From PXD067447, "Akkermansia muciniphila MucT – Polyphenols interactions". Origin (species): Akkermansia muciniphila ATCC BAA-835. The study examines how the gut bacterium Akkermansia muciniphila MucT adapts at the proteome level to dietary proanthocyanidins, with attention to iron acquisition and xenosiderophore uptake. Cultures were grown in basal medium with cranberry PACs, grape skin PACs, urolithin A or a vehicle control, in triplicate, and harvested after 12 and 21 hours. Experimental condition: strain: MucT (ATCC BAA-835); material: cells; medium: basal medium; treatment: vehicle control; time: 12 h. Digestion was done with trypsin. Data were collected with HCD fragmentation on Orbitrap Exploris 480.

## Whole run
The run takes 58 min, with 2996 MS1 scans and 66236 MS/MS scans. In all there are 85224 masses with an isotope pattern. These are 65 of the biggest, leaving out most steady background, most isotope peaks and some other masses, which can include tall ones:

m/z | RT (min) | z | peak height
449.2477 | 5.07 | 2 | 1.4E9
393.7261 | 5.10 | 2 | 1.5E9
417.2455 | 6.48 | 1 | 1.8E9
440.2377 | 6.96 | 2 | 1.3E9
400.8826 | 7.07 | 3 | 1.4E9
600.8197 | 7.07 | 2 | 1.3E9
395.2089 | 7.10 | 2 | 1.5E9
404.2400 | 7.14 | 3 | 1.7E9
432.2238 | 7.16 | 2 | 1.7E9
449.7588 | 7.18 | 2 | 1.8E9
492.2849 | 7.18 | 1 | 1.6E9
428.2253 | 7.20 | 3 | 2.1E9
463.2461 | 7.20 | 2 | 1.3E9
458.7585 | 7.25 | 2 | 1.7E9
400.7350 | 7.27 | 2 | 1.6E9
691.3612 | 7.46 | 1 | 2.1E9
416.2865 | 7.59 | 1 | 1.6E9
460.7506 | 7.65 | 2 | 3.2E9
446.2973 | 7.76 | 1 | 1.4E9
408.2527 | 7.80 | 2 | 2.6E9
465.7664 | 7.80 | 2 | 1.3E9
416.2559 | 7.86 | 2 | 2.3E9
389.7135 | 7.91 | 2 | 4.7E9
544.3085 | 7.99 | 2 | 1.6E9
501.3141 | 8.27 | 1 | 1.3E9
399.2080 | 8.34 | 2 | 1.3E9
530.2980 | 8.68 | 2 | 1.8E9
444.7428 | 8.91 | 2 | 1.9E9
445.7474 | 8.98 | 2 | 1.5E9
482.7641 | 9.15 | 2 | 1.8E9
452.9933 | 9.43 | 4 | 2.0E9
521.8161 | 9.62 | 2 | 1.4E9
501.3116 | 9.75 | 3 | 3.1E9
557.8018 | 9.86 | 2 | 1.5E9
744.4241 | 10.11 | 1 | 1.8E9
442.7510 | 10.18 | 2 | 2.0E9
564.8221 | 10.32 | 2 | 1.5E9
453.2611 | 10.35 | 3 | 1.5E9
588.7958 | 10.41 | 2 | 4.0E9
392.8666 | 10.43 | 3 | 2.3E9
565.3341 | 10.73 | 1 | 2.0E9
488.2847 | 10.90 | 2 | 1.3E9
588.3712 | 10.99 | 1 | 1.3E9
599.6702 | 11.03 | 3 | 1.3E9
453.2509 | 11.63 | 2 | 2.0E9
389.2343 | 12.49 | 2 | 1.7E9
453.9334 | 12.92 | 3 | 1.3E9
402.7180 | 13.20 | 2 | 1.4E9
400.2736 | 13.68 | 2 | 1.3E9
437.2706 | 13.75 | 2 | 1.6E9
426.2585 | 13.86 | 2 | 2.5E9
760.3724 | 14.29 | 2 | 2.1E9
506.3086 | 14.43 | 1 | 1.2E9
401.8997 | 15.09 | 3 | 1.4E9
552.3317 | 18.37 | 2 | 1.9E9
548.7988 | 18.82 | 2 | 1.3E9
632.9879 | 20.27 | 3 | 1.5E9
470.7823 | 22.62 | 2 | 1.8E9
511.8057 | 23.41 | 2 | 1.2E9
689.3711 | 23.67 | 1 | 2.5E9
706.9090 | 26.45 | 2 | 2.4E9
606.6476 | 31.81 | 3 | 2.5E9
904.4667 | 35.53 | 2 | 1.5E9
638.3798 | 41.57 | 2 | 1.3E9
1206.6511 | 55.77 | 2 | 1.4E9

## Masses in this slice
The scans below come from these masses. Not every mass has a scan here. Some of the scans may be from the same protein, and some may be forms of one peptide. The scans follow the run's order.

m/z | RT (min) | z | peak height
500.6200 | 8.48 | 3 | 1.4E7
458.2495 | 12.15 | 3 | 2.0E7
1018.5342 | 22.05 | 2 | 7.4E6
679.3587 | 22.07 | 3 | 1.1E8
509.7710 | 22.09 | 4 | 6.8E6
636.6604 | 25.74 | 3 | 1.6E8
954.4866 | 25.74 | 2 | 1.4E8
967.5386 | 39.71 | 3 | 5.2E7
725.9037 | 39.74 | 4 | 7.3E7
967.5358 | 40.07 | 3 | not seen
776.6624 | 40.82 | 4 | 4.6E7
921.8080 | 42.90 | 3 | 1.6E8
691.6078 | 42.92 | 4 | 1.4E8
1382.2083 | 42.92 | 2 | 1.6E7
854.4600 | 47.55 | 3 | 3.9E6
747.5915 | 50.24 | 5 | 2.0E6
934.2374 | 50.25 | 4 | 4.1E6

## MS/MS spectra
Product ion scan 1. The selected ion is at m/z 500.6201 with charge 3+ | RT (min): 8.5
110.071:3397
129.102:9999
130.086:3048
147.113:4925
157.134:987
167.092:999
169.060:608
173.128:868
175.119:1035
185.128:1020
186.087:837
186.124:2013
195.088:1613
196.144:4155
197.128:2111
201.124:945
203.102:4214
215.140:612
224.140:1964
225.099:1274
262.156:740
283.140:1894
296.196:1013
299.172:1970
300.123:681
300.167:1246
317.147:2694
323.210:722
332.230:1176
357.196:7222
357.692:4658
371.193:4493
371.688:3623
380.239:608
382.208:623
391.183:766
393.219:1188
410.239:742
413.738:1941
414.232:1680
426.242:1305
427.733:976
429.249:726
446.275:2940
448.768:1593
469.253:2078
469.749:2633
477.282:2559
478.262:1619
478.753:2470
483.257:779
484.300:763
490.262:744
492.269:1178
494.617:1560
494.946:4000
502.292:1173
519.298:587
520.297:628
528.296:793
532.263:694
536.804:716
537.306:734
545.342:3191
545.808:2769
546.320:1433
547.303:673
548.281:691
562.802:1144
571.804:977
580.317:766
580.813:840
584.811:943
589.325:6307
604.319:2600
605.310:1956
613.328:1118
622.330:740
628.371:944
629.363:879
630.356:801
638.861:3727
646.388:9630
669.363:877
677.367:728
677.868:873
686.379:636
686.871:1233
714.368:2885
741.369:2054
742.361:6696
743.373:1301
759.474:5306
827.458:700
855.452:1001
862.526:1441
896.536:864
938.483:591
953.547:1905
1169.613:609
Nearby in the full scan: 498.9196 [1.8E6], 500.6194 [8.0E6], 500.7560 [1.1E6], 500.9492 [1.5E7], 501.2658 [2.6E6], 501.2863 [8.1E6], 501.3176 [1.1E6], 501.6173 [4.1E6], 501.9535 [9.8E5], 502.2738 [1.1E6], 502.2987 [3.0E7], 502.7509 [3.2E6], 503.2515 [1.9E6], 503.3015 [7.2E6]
Peptide call: unassigned

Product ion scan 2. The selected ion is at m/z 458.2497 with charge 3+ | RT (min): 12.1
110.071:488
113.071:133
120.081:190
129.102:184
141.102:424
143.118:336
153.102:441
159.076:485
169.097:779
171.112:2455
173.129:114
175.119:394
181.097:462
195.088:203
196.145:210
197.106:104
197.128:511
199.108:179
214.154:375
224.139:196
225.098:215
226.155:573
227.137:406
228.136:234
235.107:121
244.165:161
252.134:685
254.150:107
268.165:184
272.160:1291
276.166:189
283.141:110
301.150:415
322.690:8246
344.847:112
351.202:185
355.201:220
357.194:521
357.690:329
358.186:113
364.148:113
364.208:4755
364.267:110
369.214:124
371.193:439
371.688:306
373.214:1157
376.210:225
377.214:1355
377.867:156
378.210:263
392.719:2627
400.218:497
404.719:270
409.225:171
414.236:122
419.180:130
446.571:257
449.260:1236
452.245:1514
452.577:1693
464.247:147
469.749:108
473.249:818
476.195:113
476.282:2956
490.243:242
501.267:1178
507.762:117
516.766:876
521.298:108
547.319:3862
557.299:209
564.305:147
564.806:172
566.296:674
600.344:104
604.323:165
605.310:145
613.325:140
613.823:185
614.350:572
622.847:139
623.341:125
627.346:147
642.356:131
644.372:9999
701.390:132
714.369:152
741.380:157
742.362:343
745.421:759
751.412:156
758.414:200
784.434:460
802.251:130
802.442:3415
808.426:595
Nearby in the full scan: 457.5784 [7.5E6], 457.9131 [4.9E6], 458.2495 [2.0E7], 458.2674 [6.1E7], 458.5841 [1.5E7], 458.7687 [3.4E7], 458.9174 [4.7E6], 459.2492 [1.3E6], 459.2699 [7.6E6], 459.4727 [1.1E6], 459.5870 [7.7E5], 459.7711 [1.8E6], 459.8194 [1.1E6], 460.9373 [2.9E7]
Peptide call: QLVSHGHITVN[Ammonia-loss]GK
How sure: moderate, 65%
Also possible: -
Peak annotations: 452.577 [parent-NH3(3+)], 452.245 [parent-H2O(3+)], 501.267 [y5], 516.766 [y10(2+)], 473.249 [y9(2+)], 566.296 [y11(2+)], 808.426 [y8], 614.350 [y6], 400.218 [y4], 110.071 [immonium H], 371.193 [b7-H2O(2+)], 301.150 [y3], 214.154 [a2], 742.362 [b7-NH3], 371.688 [b7-NH3(2+)], 404.719 [y8(2+)], 376.210 [y7(2+)], 557.299 [y11-H2O(2+)], 224.139 [b2-H2O], 613.823 [b12(2+)], 129.102 [y1-H2O], 604.323 [b6-H2O], 741.380 [b7-H2O], 377.867 [y11(3+)], 751.412 [y7], 464.247 [y9-H2O(2+)], 605.310 [b6-NH3], 622.847 [y12(2+)], 507.762 [y10-H2O(2+)], 344.847 [y10(3+)], 283.141 [y3-H2O]

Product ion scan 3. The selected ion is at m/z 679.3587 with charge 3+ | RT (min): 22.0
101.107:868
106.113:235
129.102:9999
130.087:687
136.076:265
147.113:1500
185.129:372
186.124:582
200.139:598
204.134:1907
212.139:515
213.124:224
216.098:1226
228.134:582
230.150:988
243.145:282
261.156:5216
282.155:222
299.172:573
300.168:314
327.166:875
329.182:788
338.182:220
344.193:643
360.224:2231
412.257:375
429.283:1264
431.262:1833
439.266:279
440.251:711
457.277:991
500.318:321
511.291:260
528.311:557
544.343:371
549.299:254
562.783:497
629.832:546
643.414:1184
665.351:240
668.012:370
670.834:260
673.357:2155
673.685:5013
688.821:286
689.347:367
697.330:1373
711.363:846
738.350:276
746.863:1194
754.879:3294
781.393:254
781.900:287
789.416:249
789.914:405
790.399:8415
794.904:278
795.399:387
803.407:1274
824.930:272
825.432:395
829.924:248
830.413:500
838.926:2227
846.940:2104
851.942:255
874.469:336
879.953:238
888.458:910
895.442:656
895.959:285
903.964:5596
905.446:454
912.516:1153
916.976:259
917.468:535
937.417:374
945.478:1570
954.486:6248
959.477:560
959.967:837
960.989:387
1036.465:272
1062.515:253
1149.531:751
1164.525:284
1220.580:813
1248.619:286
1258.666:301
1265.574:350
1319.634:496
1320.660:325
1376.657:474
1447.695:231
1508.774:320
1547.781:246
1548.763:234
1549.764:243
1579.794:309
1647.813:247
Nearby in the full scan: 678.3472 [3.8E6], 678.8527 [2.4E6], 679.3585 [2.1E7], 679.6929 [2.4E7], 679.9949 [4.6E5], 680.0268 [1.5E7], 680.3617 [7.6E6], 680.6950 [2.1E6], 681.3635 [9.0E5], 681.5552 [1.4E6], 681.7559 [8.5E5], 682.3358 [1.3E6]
Peptide call: KTNIASYSCRPGDVIAVGGK
How sure: very high, 99%
Also possible: -
Peak annotations: 129.102 [y1-H2O], 790.399 [y16(2+)], 954.486 [y19(2+)], 903.964 [y18(2+)], 261.156 [y3], 673.685 [parent-NH3(3+)], 754.879 [y15(2+)], 360.224 [y4], 838.926 [b16(2+)], 673.357 [parent-H2O(3+)], 846.940 [y17(2+)], 204.134 [y2], 431.262 [y5], 945.478 [b19(2+)], 147.113 [y1], 697.330 [b13(2+)], 803.407 [b15(2+)], 429.283 [a4], 216.098 [TN internal], 746.863 [b14(2+)], 643.414 [y7], 912.516 [y10], 457.277 [b4], 230.150 [b2], 888.458 [b17(2+)], 327.166 [b3-NH3], 101.107 [a1], 711.363 [y14(2+)], 329.182 [TNI internal], 440.251 [b4-NH3], 130.087 [y1-NH3], 895.442 [y18-NH3(2+)], 344.193 [b3], 200.139 [NI-CO internal], 228.134 [NI internal], 186.124 [y2-H2O], 299.172 [b6-H2O(2+)], 528.311 [b5], 629.832 [y13(2+)], 212.139 [b2-H2O], 830.413 [b16-NH3(2+)], 562.783 [b10(2+)], 185.129 [IA internal], 544.343 [y6], 500.318 [a5], 1579.794 [y16], 1258.666 [y13], 781.900 [y16-H2O(2+) iso1], 688.821 [b13-NH3(2+)], 243.145 [y3-H2O], 439.266 [b4-H2O], 738.350 [b14-NH3(2+)], 136.076 [immonium Y], 511.291 [b5-NH3], 916.976 [b18(2+)], 781.393 [y16-H2O(2+)], 829.924 [b16-H2O(2+)], 879.953 [b17-NH3(2+)], 213.124 [b2-NH3]

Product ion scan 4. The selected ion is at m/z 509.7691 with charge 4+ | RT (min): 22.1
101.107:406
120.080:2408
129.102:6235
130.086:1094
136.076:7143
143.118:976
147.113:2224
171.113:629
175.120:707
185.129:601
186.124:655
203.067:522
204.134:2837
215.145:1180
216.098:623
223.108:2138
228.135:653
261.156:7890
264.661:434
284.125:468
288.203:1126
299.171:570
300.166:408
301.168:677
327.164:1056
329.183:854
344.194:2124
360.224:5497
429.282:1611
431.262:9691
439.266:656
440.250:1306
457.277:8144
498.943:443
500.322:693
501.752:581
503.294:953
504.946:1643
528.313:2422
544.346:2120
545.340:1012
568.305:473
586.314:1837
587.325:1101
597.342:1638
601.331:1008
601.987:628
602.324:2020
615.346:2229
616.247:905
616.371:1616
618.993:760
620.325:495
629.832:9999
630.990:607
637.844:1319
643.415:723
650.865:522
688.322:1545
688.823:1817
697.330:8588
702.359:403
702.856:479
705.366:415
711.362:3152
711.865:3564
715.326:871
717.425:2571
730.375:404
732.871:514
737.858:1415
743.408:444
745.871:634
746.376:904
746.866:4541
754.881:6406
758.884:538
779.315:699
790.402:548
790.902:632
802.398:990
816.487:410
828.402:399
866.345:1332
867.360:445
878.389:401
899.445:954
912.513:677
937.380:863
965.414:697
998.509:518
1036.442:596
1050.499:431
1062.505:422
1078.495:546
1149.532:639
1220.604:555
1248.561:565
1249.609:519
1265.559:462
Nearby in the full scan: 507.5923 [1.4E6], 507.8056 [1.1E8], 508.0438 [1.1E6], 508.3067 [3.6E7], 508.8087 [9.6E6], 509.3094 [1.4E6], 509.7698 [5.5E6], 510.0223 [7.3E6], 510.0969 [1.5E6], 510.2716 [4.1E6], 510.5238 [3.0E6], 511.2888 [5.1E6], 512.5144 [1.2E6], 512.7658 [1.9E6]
Same neutral mass as scan 3, at another charge and at about the same time. The peaks in common include scan 3's y5, y6, y7, y10, y13(2+), y14(2+), y15(2+) and y16(2+).
Peptide call: KTNIASYSCRPGDVIAVGGK
How sure: very high, 99%
Also possible: -
Peak annotations: 629.832 [y13(2+)], 431.262 [y5], 697.330 [b13(2+)], 457.277 [b4], 261.156 [y3], 136.076 [immonium Y], 754.881 [y15(2+)], 129.102 [y1-H2O], 360.224 [y4], 746.866 [b14(2+)], 711.865 [y14(2+) iso1], 711.362 [y14(2+)], 204.134 [y2], 528.313 [b5], 615.346 [b6], 147.113 [y1], 344.194 [b3], 544.346 [y6], 586.314 [y12(2+)], 688.823 [b13-NH3(2+)], 429.282 [a4], 688.322 [b13-H2O(2+)], 737.858 [b14-H2O(2+)], 440.250 [b4-NH3], 130.086 [y1-NH3], 327.164 [b3-NH3], 143.118 [AV-CO internal], 746.376 [y15-H2O(2+) iso1], 329.183 [TNI internal], 643.415 [y7], 500.322 [a5], 912.513 [y10], 439.266 [b4-H2O], 186.124 [y2-H2O], 228.135 [NI internal], 745.871 [y15-H2O(2+)], 790.902 [y16(2+) iso1], 171.113 [AV internal], 216.098 [TN internal], 185.129 [IA internal], 299.171 [b6-H2O(2+)], 790.402 [y16(2+)], 702.856 [y14-NH3(2+)], 264.661 [b5(2+)], 101.107 [a1], 702.359 [y14-H2O(2+)]

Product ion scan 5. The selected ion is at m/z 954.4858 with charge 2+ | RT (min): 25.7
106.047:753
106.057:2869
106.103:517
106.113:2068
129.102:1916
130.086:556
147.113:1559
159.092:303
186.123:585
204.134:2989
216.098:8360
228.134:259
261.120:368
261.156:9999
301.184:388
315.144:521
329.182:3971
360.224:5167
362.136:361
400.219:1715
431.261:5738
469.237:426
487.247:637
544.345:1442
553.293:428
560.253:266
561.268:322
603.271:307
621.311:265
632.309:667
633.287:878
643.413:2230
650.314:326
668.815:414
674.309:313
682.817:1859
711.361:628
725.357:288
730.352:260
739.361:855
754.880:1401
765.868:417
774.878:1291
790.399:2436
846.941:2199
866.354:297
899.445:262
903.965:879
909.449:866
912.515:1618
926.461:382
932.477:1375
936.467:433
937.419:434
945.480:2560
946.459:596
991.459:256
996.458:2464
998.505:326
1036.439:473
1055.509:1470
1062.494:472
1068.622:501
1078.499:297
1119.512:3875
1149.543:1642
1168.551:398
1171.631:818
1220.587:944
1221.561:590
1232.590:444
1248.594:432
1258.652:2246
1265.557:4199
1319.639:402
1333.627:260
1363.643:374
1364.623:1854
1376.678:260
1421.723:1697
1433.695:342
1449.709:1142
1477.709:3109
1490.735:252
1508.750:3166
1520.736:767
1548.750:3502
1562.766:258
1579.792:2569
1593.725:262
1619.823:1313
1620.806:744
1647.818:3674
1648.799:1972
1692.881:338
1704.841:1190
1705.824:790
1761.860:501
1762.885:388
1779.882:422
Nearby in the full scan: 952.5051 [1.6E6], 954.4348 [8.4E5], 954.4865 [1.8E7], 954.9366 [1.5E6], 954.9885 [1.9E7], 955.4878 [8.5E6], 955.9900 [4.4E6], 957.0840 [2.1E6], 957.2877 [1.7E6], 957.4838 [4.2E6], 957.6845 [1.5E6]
Against scan 4, the neutral mass is about 128.09 Da lighter. The peaks in common include scan 4's y4, y5, y6, y7, y10, y14(2+), y15(2+) and y16(2+). Moved by the same mass, divided by the ion's charge: that scan's b3 to 216.098 (b2 here), b4 to 329.182 (b3 here), b5 to 400.219 (b4 here), b6 to 487.247 (b5 here), b13(2+) to 633.287 (b12(2+) here).
Peptide call: TNIASYSCRPGDVIAVGGK
How sure: very high, 99%
Also possible: -
Peak annotations: 261.156 [y3], 216.098 [b2], 431.261 [y5], 360.224 [y4], 1265.557 [b12], 329.182 [b3], 1647.818 [b16], 1548.750 [b15], 1508.750 [y15], 1477.709 [b14], 204.134 [y2], 1579.792 [y16], 945.480 [parent-H2O(2+)], 996.458 [b9], 790.399 [y16(2+)], 1258.652 [y13], 643.413 [y7], 846.941 [y17(2+)], 129.102 [y1-H2O], 682.817 [b13(2+)], 1364.623 [b13], 400.219 [b4], 1421.723 [y14], 912.515 [y10], 147.113 [y1], 544.345 [y6], 754.880 [y15(2+)], 1619.823 [a16], 774.878 [b15(2+)], 1704.841 [b17], 1449.709 [a14], 903.965 [y18(2+)], 633.287 [b12(2+)], 739.361 [b14(2+)], 1171.631 [y12], 632.309 [b6-H2O], 487.247 [b5], 711.361 [y14(2+)], 186.123 [y2-H2O], 130.086 [y1-NH3], 1761.860 [b18], 1068.622 [y11], 469.237 [b5-H2O], 765.868 [b15-H2O(2+)], 301.184 [a3], 1692.881 [y17], 650.314 [b6], 674.309 [b13-NH3(2+)], 730.352 [b14-H2O(2+)], 228.134 [NI internal], 1562.766 [y16-NH3], 1490.735 [y15-H2O]

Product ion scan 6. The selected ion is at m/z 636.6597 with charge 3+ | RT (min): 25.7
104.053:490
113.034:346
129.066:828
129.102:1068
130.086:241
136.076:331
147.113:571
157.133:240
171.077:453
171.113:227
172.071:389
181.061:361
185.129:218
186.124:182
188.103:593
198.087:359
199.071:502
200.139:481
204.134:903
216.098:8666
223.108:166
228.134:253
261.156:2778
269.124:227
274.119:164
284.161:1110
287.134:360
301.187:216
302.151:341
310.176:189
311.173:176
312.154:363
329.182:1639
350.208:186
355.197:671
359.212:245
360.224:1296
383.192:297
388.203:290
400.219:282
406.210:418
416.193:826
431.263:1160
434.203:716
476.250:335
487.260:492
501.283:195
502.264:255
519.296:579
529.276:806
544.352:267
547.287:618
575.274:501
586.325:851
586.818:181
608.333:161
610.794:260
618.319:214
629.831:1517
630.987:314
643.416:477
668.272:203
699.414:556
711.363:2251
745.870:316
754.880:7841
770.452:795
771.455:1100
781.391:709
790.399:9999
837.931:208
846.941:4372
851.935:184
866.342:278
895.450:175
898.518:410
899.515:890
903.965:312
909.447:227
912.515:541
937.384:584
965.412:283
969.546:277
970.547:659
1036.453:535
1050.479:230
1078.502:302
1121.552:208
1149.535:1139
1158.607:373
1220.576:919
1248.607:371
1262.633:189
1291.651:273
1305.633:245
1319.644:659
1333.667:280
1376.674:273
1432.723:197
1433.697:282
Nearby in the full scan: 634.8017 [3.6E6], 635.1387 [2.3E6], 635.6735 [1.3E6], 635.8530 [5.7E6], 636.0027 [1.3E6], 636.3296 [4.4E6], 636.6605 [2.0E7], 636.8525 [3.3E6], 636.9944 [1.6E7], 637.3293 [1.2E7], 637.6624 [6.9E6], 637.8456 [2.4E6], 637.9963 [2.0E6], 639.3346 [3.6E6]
Same neutral mass as scan 5, in a different charge state and at about the same time. The peaks in common include that scan's y5, y7, y10, y14(2+), y15(2+), y16(2+), y17(2+) and y18(2+).
Peptide call: TNIASYSCRPGDVIAVGGK
How sure: very high, 99%
Also possible: -
Peak annotations: 790.399 [y16(2+)], 216.098 [b2], 754.880 [y15(2+)], 846.941 [y17(2+)], 261.156 [y3], 711.363 [y14(2+)], 329.182 [b3], 629.831 [y13(2+)], 360.224 [y4], 431.263 [y5], 129.102 [y1-H2O], 204.134 [y2], 781.391 [y16-H2O(2+)], 188.103 [a2], 147.113 [y1], 912.515 [y10], 199.071 [b2-NH3], 200.139 [NI-CO internal], 643.416 [y7], 312.154 [b3-NH3], 198.087 [b2-H2O], 136.076 [immonium Y], 745.870 [y15-H2O(2+)], 630.987 [parent-NH3(3+)], 903.965 [y18(2+)], 383.192 [b4-NH3], 400.219 [b4], 228.134 [NI internal], 130.086 [y1-NH3], 157.133 [IA-CO internal], 185.129 [IA internal], 301.187 [a3], 837.931 [y17-H2O(2+)], 186.124 [y2-H2O], 311.173 [b3-H2O], 895.450 [y18-NH3(2+)]
Probably co-isolated: IGMAQALVQSPR/2 at m/z 635.85, with 171.113 [b2], 302.151 [b3], 487.260 [y4], 699.414 [y6], 770.452 [y7], 969.546 [y9]

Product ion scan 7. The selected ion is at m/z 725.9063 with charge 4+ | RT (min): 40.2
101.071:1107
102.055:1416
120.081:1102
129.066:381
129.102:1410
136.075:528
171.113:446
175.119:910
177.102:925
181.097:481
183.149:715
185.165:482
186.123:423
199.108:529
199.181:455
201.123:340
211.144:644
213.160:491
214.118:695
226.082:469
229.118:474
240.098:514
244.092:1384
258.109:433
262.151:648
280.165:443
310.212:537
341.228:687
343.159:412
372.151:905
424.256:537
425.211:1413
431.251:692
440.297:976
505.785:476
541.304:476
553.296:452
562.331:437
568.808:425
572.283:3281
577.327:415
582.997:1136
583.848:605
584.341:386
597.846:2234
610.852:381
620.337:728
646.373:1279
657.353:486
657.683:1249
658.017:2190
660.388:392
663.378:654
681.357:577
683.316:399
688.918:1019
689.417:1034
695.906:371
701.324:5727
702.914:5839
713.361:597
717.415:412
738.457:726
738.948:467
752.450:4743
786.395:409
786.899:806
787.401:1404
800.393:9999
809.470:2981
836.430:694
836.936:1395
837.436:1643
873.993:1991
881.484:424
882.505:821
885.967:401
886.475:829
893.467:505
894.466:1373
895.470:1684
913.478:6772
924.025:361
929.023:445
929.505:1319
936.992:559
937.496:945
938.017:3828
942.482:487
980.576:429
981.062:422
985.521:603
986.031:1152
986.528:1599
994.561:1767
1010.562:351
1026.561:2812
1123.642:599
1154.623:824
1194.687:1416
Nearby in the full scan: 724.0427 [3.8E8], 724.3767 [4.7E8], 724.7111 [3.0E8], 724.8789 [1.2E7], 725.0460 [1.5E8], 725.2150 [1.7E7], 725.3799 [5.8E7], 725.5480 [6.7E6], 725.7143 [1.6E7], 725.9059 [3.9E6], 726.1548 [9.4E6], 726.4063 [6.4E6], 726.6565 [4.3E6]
Peptide call: IARVPSKEEIAPIVNEQLIVEFYSR
How sure: very high, 99%
Also possible: -
Peak annotations: 800.393 [y6], 913.478 [y7], 702.914 [b13(2+)], 701.324 [y5], 752.450 [b14(2+)], 938.017 [b17(2+)], 572.283 [y4], 809.470 [b15(2+)], 1026.561 [y8], 597.846 [b11(2+)], 873.993 [b16(2+)], 994.561 [b18(2+)], 895.470 [y7-H2O], 102.055 [immonium E], 1194.687 [b11], 425.211 [y3], 244.092 [NE internal], 929.505 [b17-NH3(2+)], 646.373 [b12(2+)], 582.997 [b16(3+)], 101.071 [immonium Q], 120.081 [immonium F], 440.297 [b4], 175.119 [y1], 372.151 [NEQ internal], 1154.623 [y9], 183.149 [PI-CO internal], 214.118 [VN internal], 431.251 [b12(3+)], 341.228 [b3], 663.378 [b18(3+)], 262.151 [y2], 211.144 [PI internal], 1123.642 [b10], 681.357 [PIVNEQ internal], 310.212 [PIV internal], 424.256 [PIVN internal], 136.075 [immonium Y], 240.098 [EQ-H2O internal], 213.160 [IV internal], 185.165 [IV-CO internal], 505.785 [b9(2+)], 229.118 [VE internal], 226.082 [NE-H2O internal], 553.296 [PIVNE internal], 929.023 [b17-H2O(2+)], 562.331 [b10(2+)], 258.109 [EQ internal], 568.808 [y9-H2O(2+)], 186.123 [VN-CO internal], 343.159 [VNE internal], 683.316 [y5-H2O], 1010.562 [b9], 201.123 [VE-CO internal]

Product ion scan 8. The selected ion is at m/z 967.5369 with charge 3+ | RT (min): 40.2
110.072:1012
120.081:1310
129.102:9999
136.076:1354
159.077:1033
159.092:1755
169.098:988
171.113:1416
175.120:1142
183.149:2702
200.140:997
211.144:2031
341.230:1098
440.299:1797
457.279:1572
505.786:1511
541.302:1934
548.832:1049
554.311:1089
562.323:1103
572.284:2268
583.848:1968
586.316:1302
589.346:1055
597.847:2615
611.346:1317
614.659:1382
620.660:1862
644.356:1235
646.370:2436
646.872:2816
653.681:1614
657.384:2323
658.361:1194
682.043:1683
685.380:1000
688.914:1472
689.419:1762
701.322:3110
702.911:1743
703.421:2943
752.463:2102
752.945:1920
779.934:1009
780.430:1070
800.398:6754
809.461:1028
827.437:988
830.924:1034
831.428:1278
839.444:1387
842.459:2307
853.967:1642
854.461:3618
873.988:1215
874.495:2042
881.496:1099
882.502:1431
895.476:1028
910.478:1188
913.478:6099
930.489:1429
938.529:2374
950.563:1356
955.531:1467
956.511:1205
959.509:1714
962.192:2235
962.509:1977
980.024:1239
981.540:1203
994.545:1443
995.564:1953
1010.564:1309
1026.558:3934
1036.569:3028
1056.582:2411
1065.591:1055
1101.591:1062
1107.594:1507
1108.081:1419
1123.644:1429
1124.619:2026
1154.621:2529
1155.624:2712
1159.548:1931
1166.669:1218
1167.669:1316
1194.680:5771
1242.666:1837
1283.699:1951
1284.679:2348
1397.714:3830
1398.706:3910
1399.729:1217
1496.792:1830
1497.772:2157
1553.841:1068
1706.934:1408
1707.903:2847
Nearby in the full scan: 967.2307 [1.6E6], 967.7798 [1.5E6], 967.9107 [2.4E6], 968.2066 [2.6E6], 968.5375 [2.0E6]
The same neutral mass as scan 7, at another charge and at about the same time. Recurring here: that scan's b18(2+), y1, y4, y5, y6, y7, y8 and y9.
Peptide call: IARVPSKEEIAPIVNEQLIVEFYSR
How sure: very high, 99%
Also possible: -
Peak annotations: 800.398 [y6], 913.478 [y7], 1194.680 [b11], 1026.558 [y8], 1398.706 [y11 iso1], 1397.714 [y11], 701.322 [y5], 646.872 [b12(2+) iso1], 1155.624 [y9 iso1], 597.847 [b11(2+)], 1154.621 [y9], 646.370 [b12(2+)], 572.284 [y4], 752.463 [b14(2+)], 874.495 [b16(2+) iso1], 1496.792 [y12], 440.299 [b4], 702.911 [b13(2+)], 853.967 [y14(2+)], 505.786 [b9(2+)], 994.545 [b18(2+)], 1123.644 [b10], 1706.934 [y14], 136.076 [immonium Y], 120.081 [immonium F], 1010.564 [b9], 873.988 [b16(2+)], 175.120 [y1], 562.323 [b10(2+)], 341.230 [b3], 809.461 [b15(2+)], 895.476 [y7-H2O]

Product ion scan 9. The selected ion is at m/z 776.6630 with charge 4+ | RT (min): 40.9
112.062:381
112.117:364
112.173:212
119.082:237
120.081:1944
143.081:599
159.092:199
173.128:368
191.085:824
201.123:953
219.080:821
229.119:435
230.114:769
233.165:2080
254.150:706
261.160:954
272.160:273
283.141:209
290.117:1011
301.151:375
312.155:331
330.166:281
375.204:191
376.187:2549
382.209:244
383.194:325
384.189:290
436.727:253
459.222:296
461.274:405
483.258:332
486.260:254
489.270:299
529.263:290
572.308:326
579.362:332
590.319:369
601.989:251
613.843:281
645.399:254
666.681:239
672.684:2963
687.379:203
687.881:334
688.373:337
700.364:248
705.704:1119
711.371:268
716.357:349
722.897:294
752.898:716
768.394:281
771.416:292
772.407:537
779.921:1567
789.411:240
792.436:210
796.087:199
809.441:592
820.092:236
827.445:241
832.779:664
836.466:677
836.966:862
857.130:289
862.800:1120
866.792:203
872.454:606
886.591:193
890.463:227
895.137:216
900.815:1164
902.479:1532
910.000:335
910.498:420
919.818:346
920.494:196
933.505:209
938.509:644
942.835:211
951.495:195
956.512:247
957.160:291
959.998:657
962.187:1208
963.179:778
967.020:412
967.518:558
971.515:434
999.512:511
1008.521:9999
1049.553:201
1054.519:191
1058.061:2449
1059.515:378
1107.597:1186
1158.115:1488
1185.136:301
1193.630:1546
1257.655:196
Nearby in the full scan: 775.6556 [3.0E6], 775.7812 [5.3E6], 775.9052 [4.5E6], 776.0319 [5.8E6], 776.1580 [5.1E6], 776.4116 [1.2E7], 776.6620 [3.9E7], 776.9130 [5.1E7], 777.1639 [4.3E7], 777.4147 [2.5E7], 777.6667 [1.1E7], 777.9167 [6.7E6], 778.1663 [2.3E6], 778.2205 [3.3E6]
Peptide call: FLDLTQATVVPDWLECDRDKLTGKIAR
How sure: very high, 99%
Also possible: -
Peak annotations: 1008.521 [y17(2+)], 672.684 [y17(3+)], 376.187 [b3], 1058.061 [y18(2+)], 233.165 [a2], 120.081 [immonium F], 1193.630 [y21(2+)], 902.479 [y15(2+)], 1158.115 [y20(2+)], 1107.597 [y19(2+)], 705.704 [y18(3+)], 261.160 [b2], 201.123 [TV internal], 230.114 [TQ internal], 752.898 [y13(2+)], 254.150 [ATV-H2O internal], 959.998 [y16(2+)], 872.454 [y23(3+)], 809.441 [y14(2+)], 772.407 [y20(3+)], 999.512 [y17-H2O(2+)], 229.119 [LD internal], 971.515 [b9-H2O], 461.274 [a4], 301.151 [TQA internal], 590.319 [b5], 173.128 [TV-CO internal], 688.373 [y12(2+)], 579.362 [y10(2+)], 312.155 [VPD internal], 572.308 [b5-H2O], 489.270 [b4], 330.166 [DLT internal], 272.160 [ATV internal], 645.399 [y6], 601.989 [y15(3+)], 700.364 [b6-H2O], 789.411 [b7], 890.463 [b8], 283.141 [TQA-H2O internal], 1049.553 [y18-NH3(2+)], 159.092 [immonium W], 796.087 [y21(3+)], 1257.655 [y22(2+)], 951.495 [y16-NH3(2+)], 886.591 [y8]

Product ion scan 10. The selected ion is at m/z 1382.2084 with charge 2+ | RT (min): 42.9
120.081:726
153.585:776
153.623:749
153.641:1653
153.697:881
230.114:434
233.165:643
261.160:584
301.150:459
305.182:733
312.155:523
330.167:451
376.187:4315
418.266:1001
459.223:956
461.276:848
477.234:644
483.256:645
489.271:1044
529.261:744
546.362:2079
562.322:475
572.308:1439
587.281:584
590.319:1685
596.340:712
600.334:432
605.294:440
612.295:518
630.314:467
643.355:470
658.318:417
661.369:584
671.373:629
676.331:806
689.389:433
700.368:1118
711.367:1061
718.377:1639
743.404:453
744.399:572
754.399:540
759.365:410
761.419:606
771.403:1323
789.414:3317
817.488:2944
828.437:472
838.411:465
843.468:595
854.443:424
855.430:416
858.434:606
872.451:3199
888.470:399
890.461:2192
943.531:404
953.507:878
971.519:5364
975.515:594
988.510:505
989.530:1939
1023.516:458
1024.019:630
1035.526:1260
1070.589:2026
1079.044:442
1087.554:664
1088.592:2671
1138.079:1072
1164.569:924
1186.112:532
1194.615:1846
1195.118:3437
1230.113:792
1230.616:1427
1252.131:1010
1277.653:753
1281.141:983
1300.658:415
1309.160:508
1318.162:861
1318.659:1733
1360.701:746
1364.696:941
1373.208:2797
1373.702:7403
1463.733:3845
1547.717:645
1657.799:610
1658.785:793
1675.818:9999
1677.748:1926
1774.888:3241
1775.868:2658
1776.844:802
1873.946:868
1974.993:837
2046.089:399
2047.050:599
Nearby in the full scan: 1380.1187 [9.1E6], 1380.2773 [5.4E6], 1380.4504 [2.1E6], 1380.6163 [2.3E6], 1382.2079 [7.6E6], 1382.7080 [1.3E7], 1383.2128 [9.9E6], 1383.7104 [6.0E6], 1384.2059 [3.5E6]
Relative to scan 9, this peptide measures about 340.22 Da lighter. Shared peaks include that scan's b2, b3, b4, b5, b7 and b8. Shifted by that mass, divided by the ion's charge: that scan's y6 to 305.182 (y3 here), y8 to 546.362 (y5 here), y17(2+) to 838.411 (y14(2+) here), y21(2+) to 1023.516 (y18(2+) here), y22(2+) to 1087.554 (y19(2+) here).
Peptide call: FLDLTQATVVPDWLECDRDKLTGK
How sure: very high, 99%
Also possible: -
Peak annotations: 1675.818 [y14], 1373.702 [parent-NH3(2+)], 971.519 [b9-H2O], 376.187 [b3], 1463.733 [y12], 1195.118 [y21(2+) iso1], 789.414 [b7], 1774.888 [y15], 872.451 [b8-H2O], 817.488 [y7], 1373.208 [parent-H2O(2+)], 1088.592 [b10], 890.461 [b8], 546.362 [y5], 1070.589 [b10-H2O], 989.530 [b9], 1194.615 [y21(2+)], 590.319 [b5], 718.377 [b6], 572.308 [b5-H2O], 1230.616 [b21(2+) iso1], 771.403 [b7-H2O], 1035.526 [y9], 700.368 [b6-H2O], 1138.079 [y20(2+)], 489.271 [b4], 1252.131 [y22(2+)], 418.266 [y4], 1164.569 [y10], 1873.946 [y16], 461.276 [a4], 1974.993 [y17], 1658.785 [y14-NH3], 1230.113 [b21(2+)], 1277.653 [y11], 305.182 [y3], 120.081 [immonium F], 1087.554 [y19(2+)], 233.165 [a2], 1024.019 [y18(2+) iso1], 1657.799 [y14-H2O], 761.419 [a7], 261.160 [b2], 1186.112 [y21-NH3(2+)], 312.155 [VPD internal], 1309.160 [b23(2+)], 562.322 [a5], 838.411 [y14(2+)], 301.150 [TQA internal], 1023.516 [y18(2+)], 330.167 [DLT internal], 1079.044 [y19-NH3(2+)], 230.114 [TQ internal]

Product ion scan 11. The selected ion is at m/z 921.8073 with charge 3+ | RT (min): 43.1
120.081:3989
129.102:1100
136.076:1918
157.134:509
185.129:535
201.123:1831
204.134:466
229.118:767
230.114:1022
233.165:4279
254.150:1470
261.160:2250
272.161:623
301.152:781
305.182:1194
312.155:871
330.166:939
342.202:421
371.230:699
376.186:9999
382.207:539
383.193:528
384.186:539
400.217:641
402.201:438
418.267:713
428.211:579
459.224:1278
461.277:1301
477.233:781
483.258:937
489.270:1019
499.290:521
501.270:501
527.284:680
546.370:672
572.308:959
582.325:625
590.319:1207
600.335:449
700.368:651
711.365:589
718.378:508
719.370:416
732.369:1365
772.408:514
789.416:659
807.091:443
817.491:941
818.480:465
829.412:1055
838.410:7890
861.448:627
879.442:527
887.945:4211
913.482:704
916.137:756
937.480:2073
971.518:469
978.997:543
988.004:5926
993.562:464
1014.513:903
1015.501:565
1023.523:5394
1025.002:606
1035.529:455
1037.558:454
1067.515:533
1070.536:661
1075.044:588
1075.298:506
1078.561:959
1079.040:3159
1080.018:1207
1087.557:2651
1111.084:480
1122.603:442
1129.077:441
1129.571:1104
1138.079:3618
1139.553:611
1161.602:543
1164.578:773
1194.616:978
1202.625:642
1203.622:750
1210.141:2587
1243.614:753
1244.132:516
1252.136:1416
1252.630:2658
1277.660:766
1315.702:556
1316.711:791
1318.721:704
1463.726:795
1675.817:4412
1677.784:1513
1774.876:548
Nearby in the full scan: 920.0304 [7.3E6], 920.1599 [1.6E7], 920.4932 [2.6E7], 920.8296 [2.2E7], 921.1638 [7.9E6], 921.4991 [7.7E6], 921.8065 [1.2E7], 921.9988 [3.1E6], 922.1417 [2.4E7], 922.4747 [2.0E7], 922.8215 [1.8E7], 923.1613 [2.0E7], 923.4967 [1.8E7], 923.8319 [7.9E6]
Same neutral mass as scan 10, in a different charge state and at about the same time. Shared peaks include that scan's y14, y14(2+), y15, y18(2+), y19(2+), y20(2+), y21(2+) and y22(2+).
Peptide call: FLDLTQATVVPDWLECDRDKLTGK
How sure: very high, 99%
Also possible: -
Peak annotations: 376.186 [b3], 838.410 [y14(2+)], 988.004 [y17(2+)], 1023.523 [y18(2+)], 1675.817 [y14], 233.165 [a2], 887.945 [y15(2+)], 120.081 [immonium F], 1138.079 [y20(2+)], 1079.040 [y19-NH3(2+)], 1252.630 [y22(2+) iso1], 1087.557 [y19(2+)], 261.160 [b2], 937.480 [y16(2+)], 201.123 [y4-NH3(2+)], 254.150 [ATV-H2O internal], 1252.136 [y22(2+)], 732.369 [y12(2+)], 461.277 [a4], 590.319 [b5], 305.182 [y3], 1129.571 [y20-NH3(2+)], 129.102 [y1-H2O], 829.412 [y14-H2O(2+)], 230.114 [TQ internal], 489.270 [b4], 1194.616 [y21(2+)], 572.308 [b5-H2O], 817.491 [y7], 330.166 [DLT internal], 1014.513 [y18-H2O(2+)], 312.155 [VPD internal], 1463.726 [y12], 301.152 [TQA internal], 1164.578 [y10], 229.118 [LD internal], 1277.660 [y11], 916.137 [parent-NH3(3+)], 1243.614 [y22-NH3(2+)], 418.267 [y4], 371.230 [ATVV internal], 546.370 [y5], 789.416 [b7], 700.368 [b6-H2O], 400.217 [QATV internal], 272.161 [ATV internal], 1774.876 [y15], 978.997 [y17-H2O(2+)], 879.442 [y15-NH3(2+)], 718.378 [b6], 971.518 [b9-H2O], 204.134 [y2], 1035.529 [y9], 1129.077 [y20-H2O(2+)], 402.201 [TQAT internal], 342.202 [LDL internal]

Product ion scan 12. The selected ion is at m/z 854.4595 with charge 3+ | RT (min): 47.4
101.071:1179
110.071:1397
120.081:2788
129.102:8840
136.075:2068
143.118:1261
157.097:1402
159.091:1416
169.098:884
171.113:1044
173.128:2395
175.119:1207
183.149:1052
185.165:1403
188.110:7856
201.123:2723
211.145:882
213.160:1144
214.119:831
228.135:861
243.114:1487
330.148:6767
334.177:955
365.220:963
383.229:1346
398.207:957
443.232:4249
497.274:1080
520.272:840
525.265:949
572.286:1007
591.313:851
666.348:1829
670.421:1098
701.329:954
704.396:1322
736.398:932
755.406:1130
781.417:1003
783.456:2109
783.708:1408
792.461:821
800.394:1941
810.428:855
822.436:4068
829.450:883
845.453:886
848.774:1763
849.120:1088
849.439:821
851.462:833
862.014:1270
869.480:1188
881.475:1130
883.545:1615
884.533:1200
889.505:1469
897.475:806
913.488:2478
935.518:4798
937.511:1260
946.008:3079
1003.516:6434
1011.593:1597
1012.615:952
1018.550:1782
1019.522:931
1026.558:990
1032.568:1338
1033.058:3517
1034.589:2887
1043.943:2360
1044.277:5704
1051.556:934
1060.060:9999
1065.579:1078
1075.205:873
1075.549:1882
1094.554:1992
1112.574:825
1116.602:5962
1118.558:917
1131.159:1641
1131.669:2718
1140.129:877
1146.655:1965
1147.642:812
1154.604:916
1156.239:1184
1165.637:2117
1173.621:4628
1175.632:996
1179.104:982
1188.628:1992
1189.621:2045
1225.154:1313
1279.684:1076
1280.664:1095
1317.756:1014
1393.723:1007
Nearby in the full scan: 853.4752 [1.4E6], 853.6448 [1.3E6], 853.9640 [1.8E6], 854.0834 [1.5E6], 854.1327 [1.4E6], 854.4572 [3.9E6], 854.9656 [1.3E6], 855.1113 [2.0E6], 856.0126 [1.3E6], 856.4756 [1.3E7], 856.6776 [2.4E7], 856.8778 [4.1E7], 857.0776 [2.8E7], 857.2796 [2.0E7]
Peptide call: VPSKEEIAPIVNEQLIVEFYSR with an M+1 precursor
How sure: very low, 15%
Also possible: VPSKEEIAPIVN[Deamidated]EQLIVEFYSR [very low, 15%]
Peak annotations, taking the likeliest candidate: 1060.060 [b19-NH3(2+)], 1173.621 [y20-H2O(2+)], 946.008 [y16(2+)], 120.081 [immonium F], 913.488 [y7], 136.075 [immonium Y], 1146.655 [b11-NH3], 800.394 [y6], 937.511 [y16-NH3(2+)], 175.119 [y1], 101.071 [immonium Q], 572.286 [y4], 1026.558 [y8], 701.329 [y5], 1154.604 [y9], 845.453 [y14-NH3(2+)]

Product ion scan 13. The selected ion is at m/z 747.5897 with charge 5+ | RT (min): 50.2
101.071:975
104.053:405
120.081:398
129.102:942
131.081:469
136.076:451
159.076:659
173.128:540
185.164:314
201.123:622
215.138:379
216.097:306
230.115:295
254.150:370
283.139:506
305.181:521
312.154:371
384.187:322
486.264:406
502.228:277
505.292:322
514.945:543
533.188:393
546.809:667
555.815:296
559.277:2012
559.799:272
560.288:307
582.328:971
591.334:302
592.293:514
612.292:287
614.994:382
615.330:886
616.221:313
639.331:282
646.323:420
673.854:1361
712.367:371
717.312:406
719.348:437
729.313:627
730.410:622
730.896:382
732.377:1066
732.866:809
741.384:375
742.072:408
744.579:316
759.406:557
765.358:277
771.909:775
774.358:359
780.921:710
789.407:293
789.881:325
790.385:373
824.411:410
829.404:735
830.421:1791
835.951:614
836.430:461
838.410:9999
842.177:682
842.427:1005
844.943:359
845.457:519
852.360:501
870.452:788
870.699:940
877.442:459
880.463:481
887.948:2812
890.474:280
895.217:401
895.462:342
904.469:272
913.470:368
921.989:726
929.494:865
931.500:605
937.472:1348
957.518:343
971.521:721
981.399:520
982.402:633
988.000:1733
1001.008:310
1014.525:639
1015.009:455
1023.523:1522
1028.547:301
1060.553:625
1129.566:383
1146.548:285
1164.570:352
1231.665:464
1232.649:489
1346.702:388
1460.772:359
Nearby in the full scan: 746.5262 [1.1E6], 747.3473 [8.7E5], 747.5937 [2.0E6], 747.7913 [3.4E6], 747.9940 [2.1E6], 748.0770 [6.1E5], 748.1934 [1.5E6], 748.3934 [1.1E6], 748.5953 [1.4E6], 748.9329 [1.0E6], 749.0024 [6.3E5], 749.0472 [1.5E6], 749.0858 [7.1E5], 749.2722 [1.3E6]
Against scan 10, the neutral mass is about 970.51 Da heavier. Recurring here: that scan's y3, y10, y14(2+) and y18(2+). Shifted by that mass: that scan's b2 to 1231.665 (b11 here), b3 to 1346.702 (b12 here).
Peptide call: ASSQQLVTRFLDLTQATVVPDWLECDRDKLTGK
How sure: very high, 99%
Also possible: -
Peak annotations: 838.410 [y14(2+)], 887.948 [y15(2+)], 559.277 [y14(3+)], 988.000 [y17(2+)], 1023.523 [y18(2+)], 673.854 [b12(2+)], 937.472 [y16(2+)], 732.377 [y12(2+)], 101.071 [immonium Q], 129.102 [y1-H2O], 771.909 [b14-H2O(2+)], 829.404 [y14-H2O(2+)], 921.989 [b17-H2O(2+)], 971.521 [b9], 780.921 [b14(2+)], 159.076 [b2], 1014.525 [y18-H2O(2+)], 730.410 [b13(2+)], 201.123 [y4-NH3(2+)], 835.951 [b15-H2O(2+)], 305.181 [y3], 592.293 [y15(3+)], 880.463 [b16(2+)], 131.081 [a2], 1231.665 [b11], 836.430 [b15-NH3(2+)], 1015.009 [y18-NH3(2+)], 486.264 [b9(2+)], 120.081 [immonium F], 1346.702 [b12], 1129.566 [y20-NH3(2+)], 215.138 [LT internal], 790.385 [y13(2+) iso1], 312.154 [VPD internal], 844.943 [b15(2+)], 1164.570 [y10], 789.881 [y13(2+)], 216.097 [SQ internal], 230.115 [TQ internal], 1146.548 [y10-H2O], 639.331 [y11(2+)], 502.228 [b5], 559.799 [b10(2+)]

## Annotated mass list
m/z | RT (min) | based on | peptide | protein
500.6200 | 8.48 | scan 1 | unknown | -
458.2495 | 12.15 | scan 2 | QLVSHGHITVN[Ammonia-loss]GK (uncertain) | rpsD, if the peptide is right
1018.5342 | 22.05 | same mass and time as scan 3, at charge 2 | KTNIASYSCRPGDVIAVGGK | rpsD
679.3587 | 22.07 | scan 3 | KTNIASYSCRPGDVIAVGGK | rpsD
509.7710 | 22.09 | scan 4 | KTNIASYSCRPGDVIAVGGK | rpsD
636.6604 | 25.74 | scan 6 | TNIASYSCRPGDVIAVGGK | rpsD
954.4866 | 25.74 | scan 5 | TNIASYSCRPGDVIAVGGK | rpsD
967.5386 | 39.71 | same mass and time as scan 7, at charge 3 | IARVPSKEEIAPIVNEQLIVEFYSR | rpsD
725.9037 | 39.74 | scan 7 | IARVPSKEEIAPIVNEQLIVEFYSR | rpsD
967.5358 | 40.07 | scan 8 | IARVPSKEEIAPIVNEQLIVEFYSR | rpsD
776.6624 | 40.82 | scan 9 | FLDLTQATVVPDWLECDRDKLTGKIAR | rpsD
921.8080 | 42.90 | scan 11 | FLDLTQATVVPDWLECDRDKLTGK | rpsD
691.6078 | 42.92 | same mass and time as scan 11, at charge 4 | FLDLTQATVVPDWLECDRDKLTGK | rpsD
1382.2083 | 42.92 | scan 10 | FLDLTQATVVPDWLECDRDKLTGK | rpsD
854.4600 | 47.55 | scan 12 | VPSKEEIAPIVNEQLIVEFYSR with an M+1 precursor (only a guess) | rpsD, if the peptide is right
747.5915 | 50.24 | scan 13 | ASSQQLVTRFLDLTQATVVPDWLECDRDKLTGK | rpsD
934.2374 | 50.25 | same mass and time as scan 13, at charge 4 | ASSQQLVTRFLDLTQATVVPDWLECDRDKLTGK | rpsD

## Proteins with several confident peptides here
- Scans 3, 4, 5, 6, 7, 8, 9, 10, 11 and 13: 6 peptides of Small ribosomal subunit protein uS4 (rpsD, B2UNG3). These scans cover residues 126-203 of its 203 residues. Scans 2 and 12 may belong here too.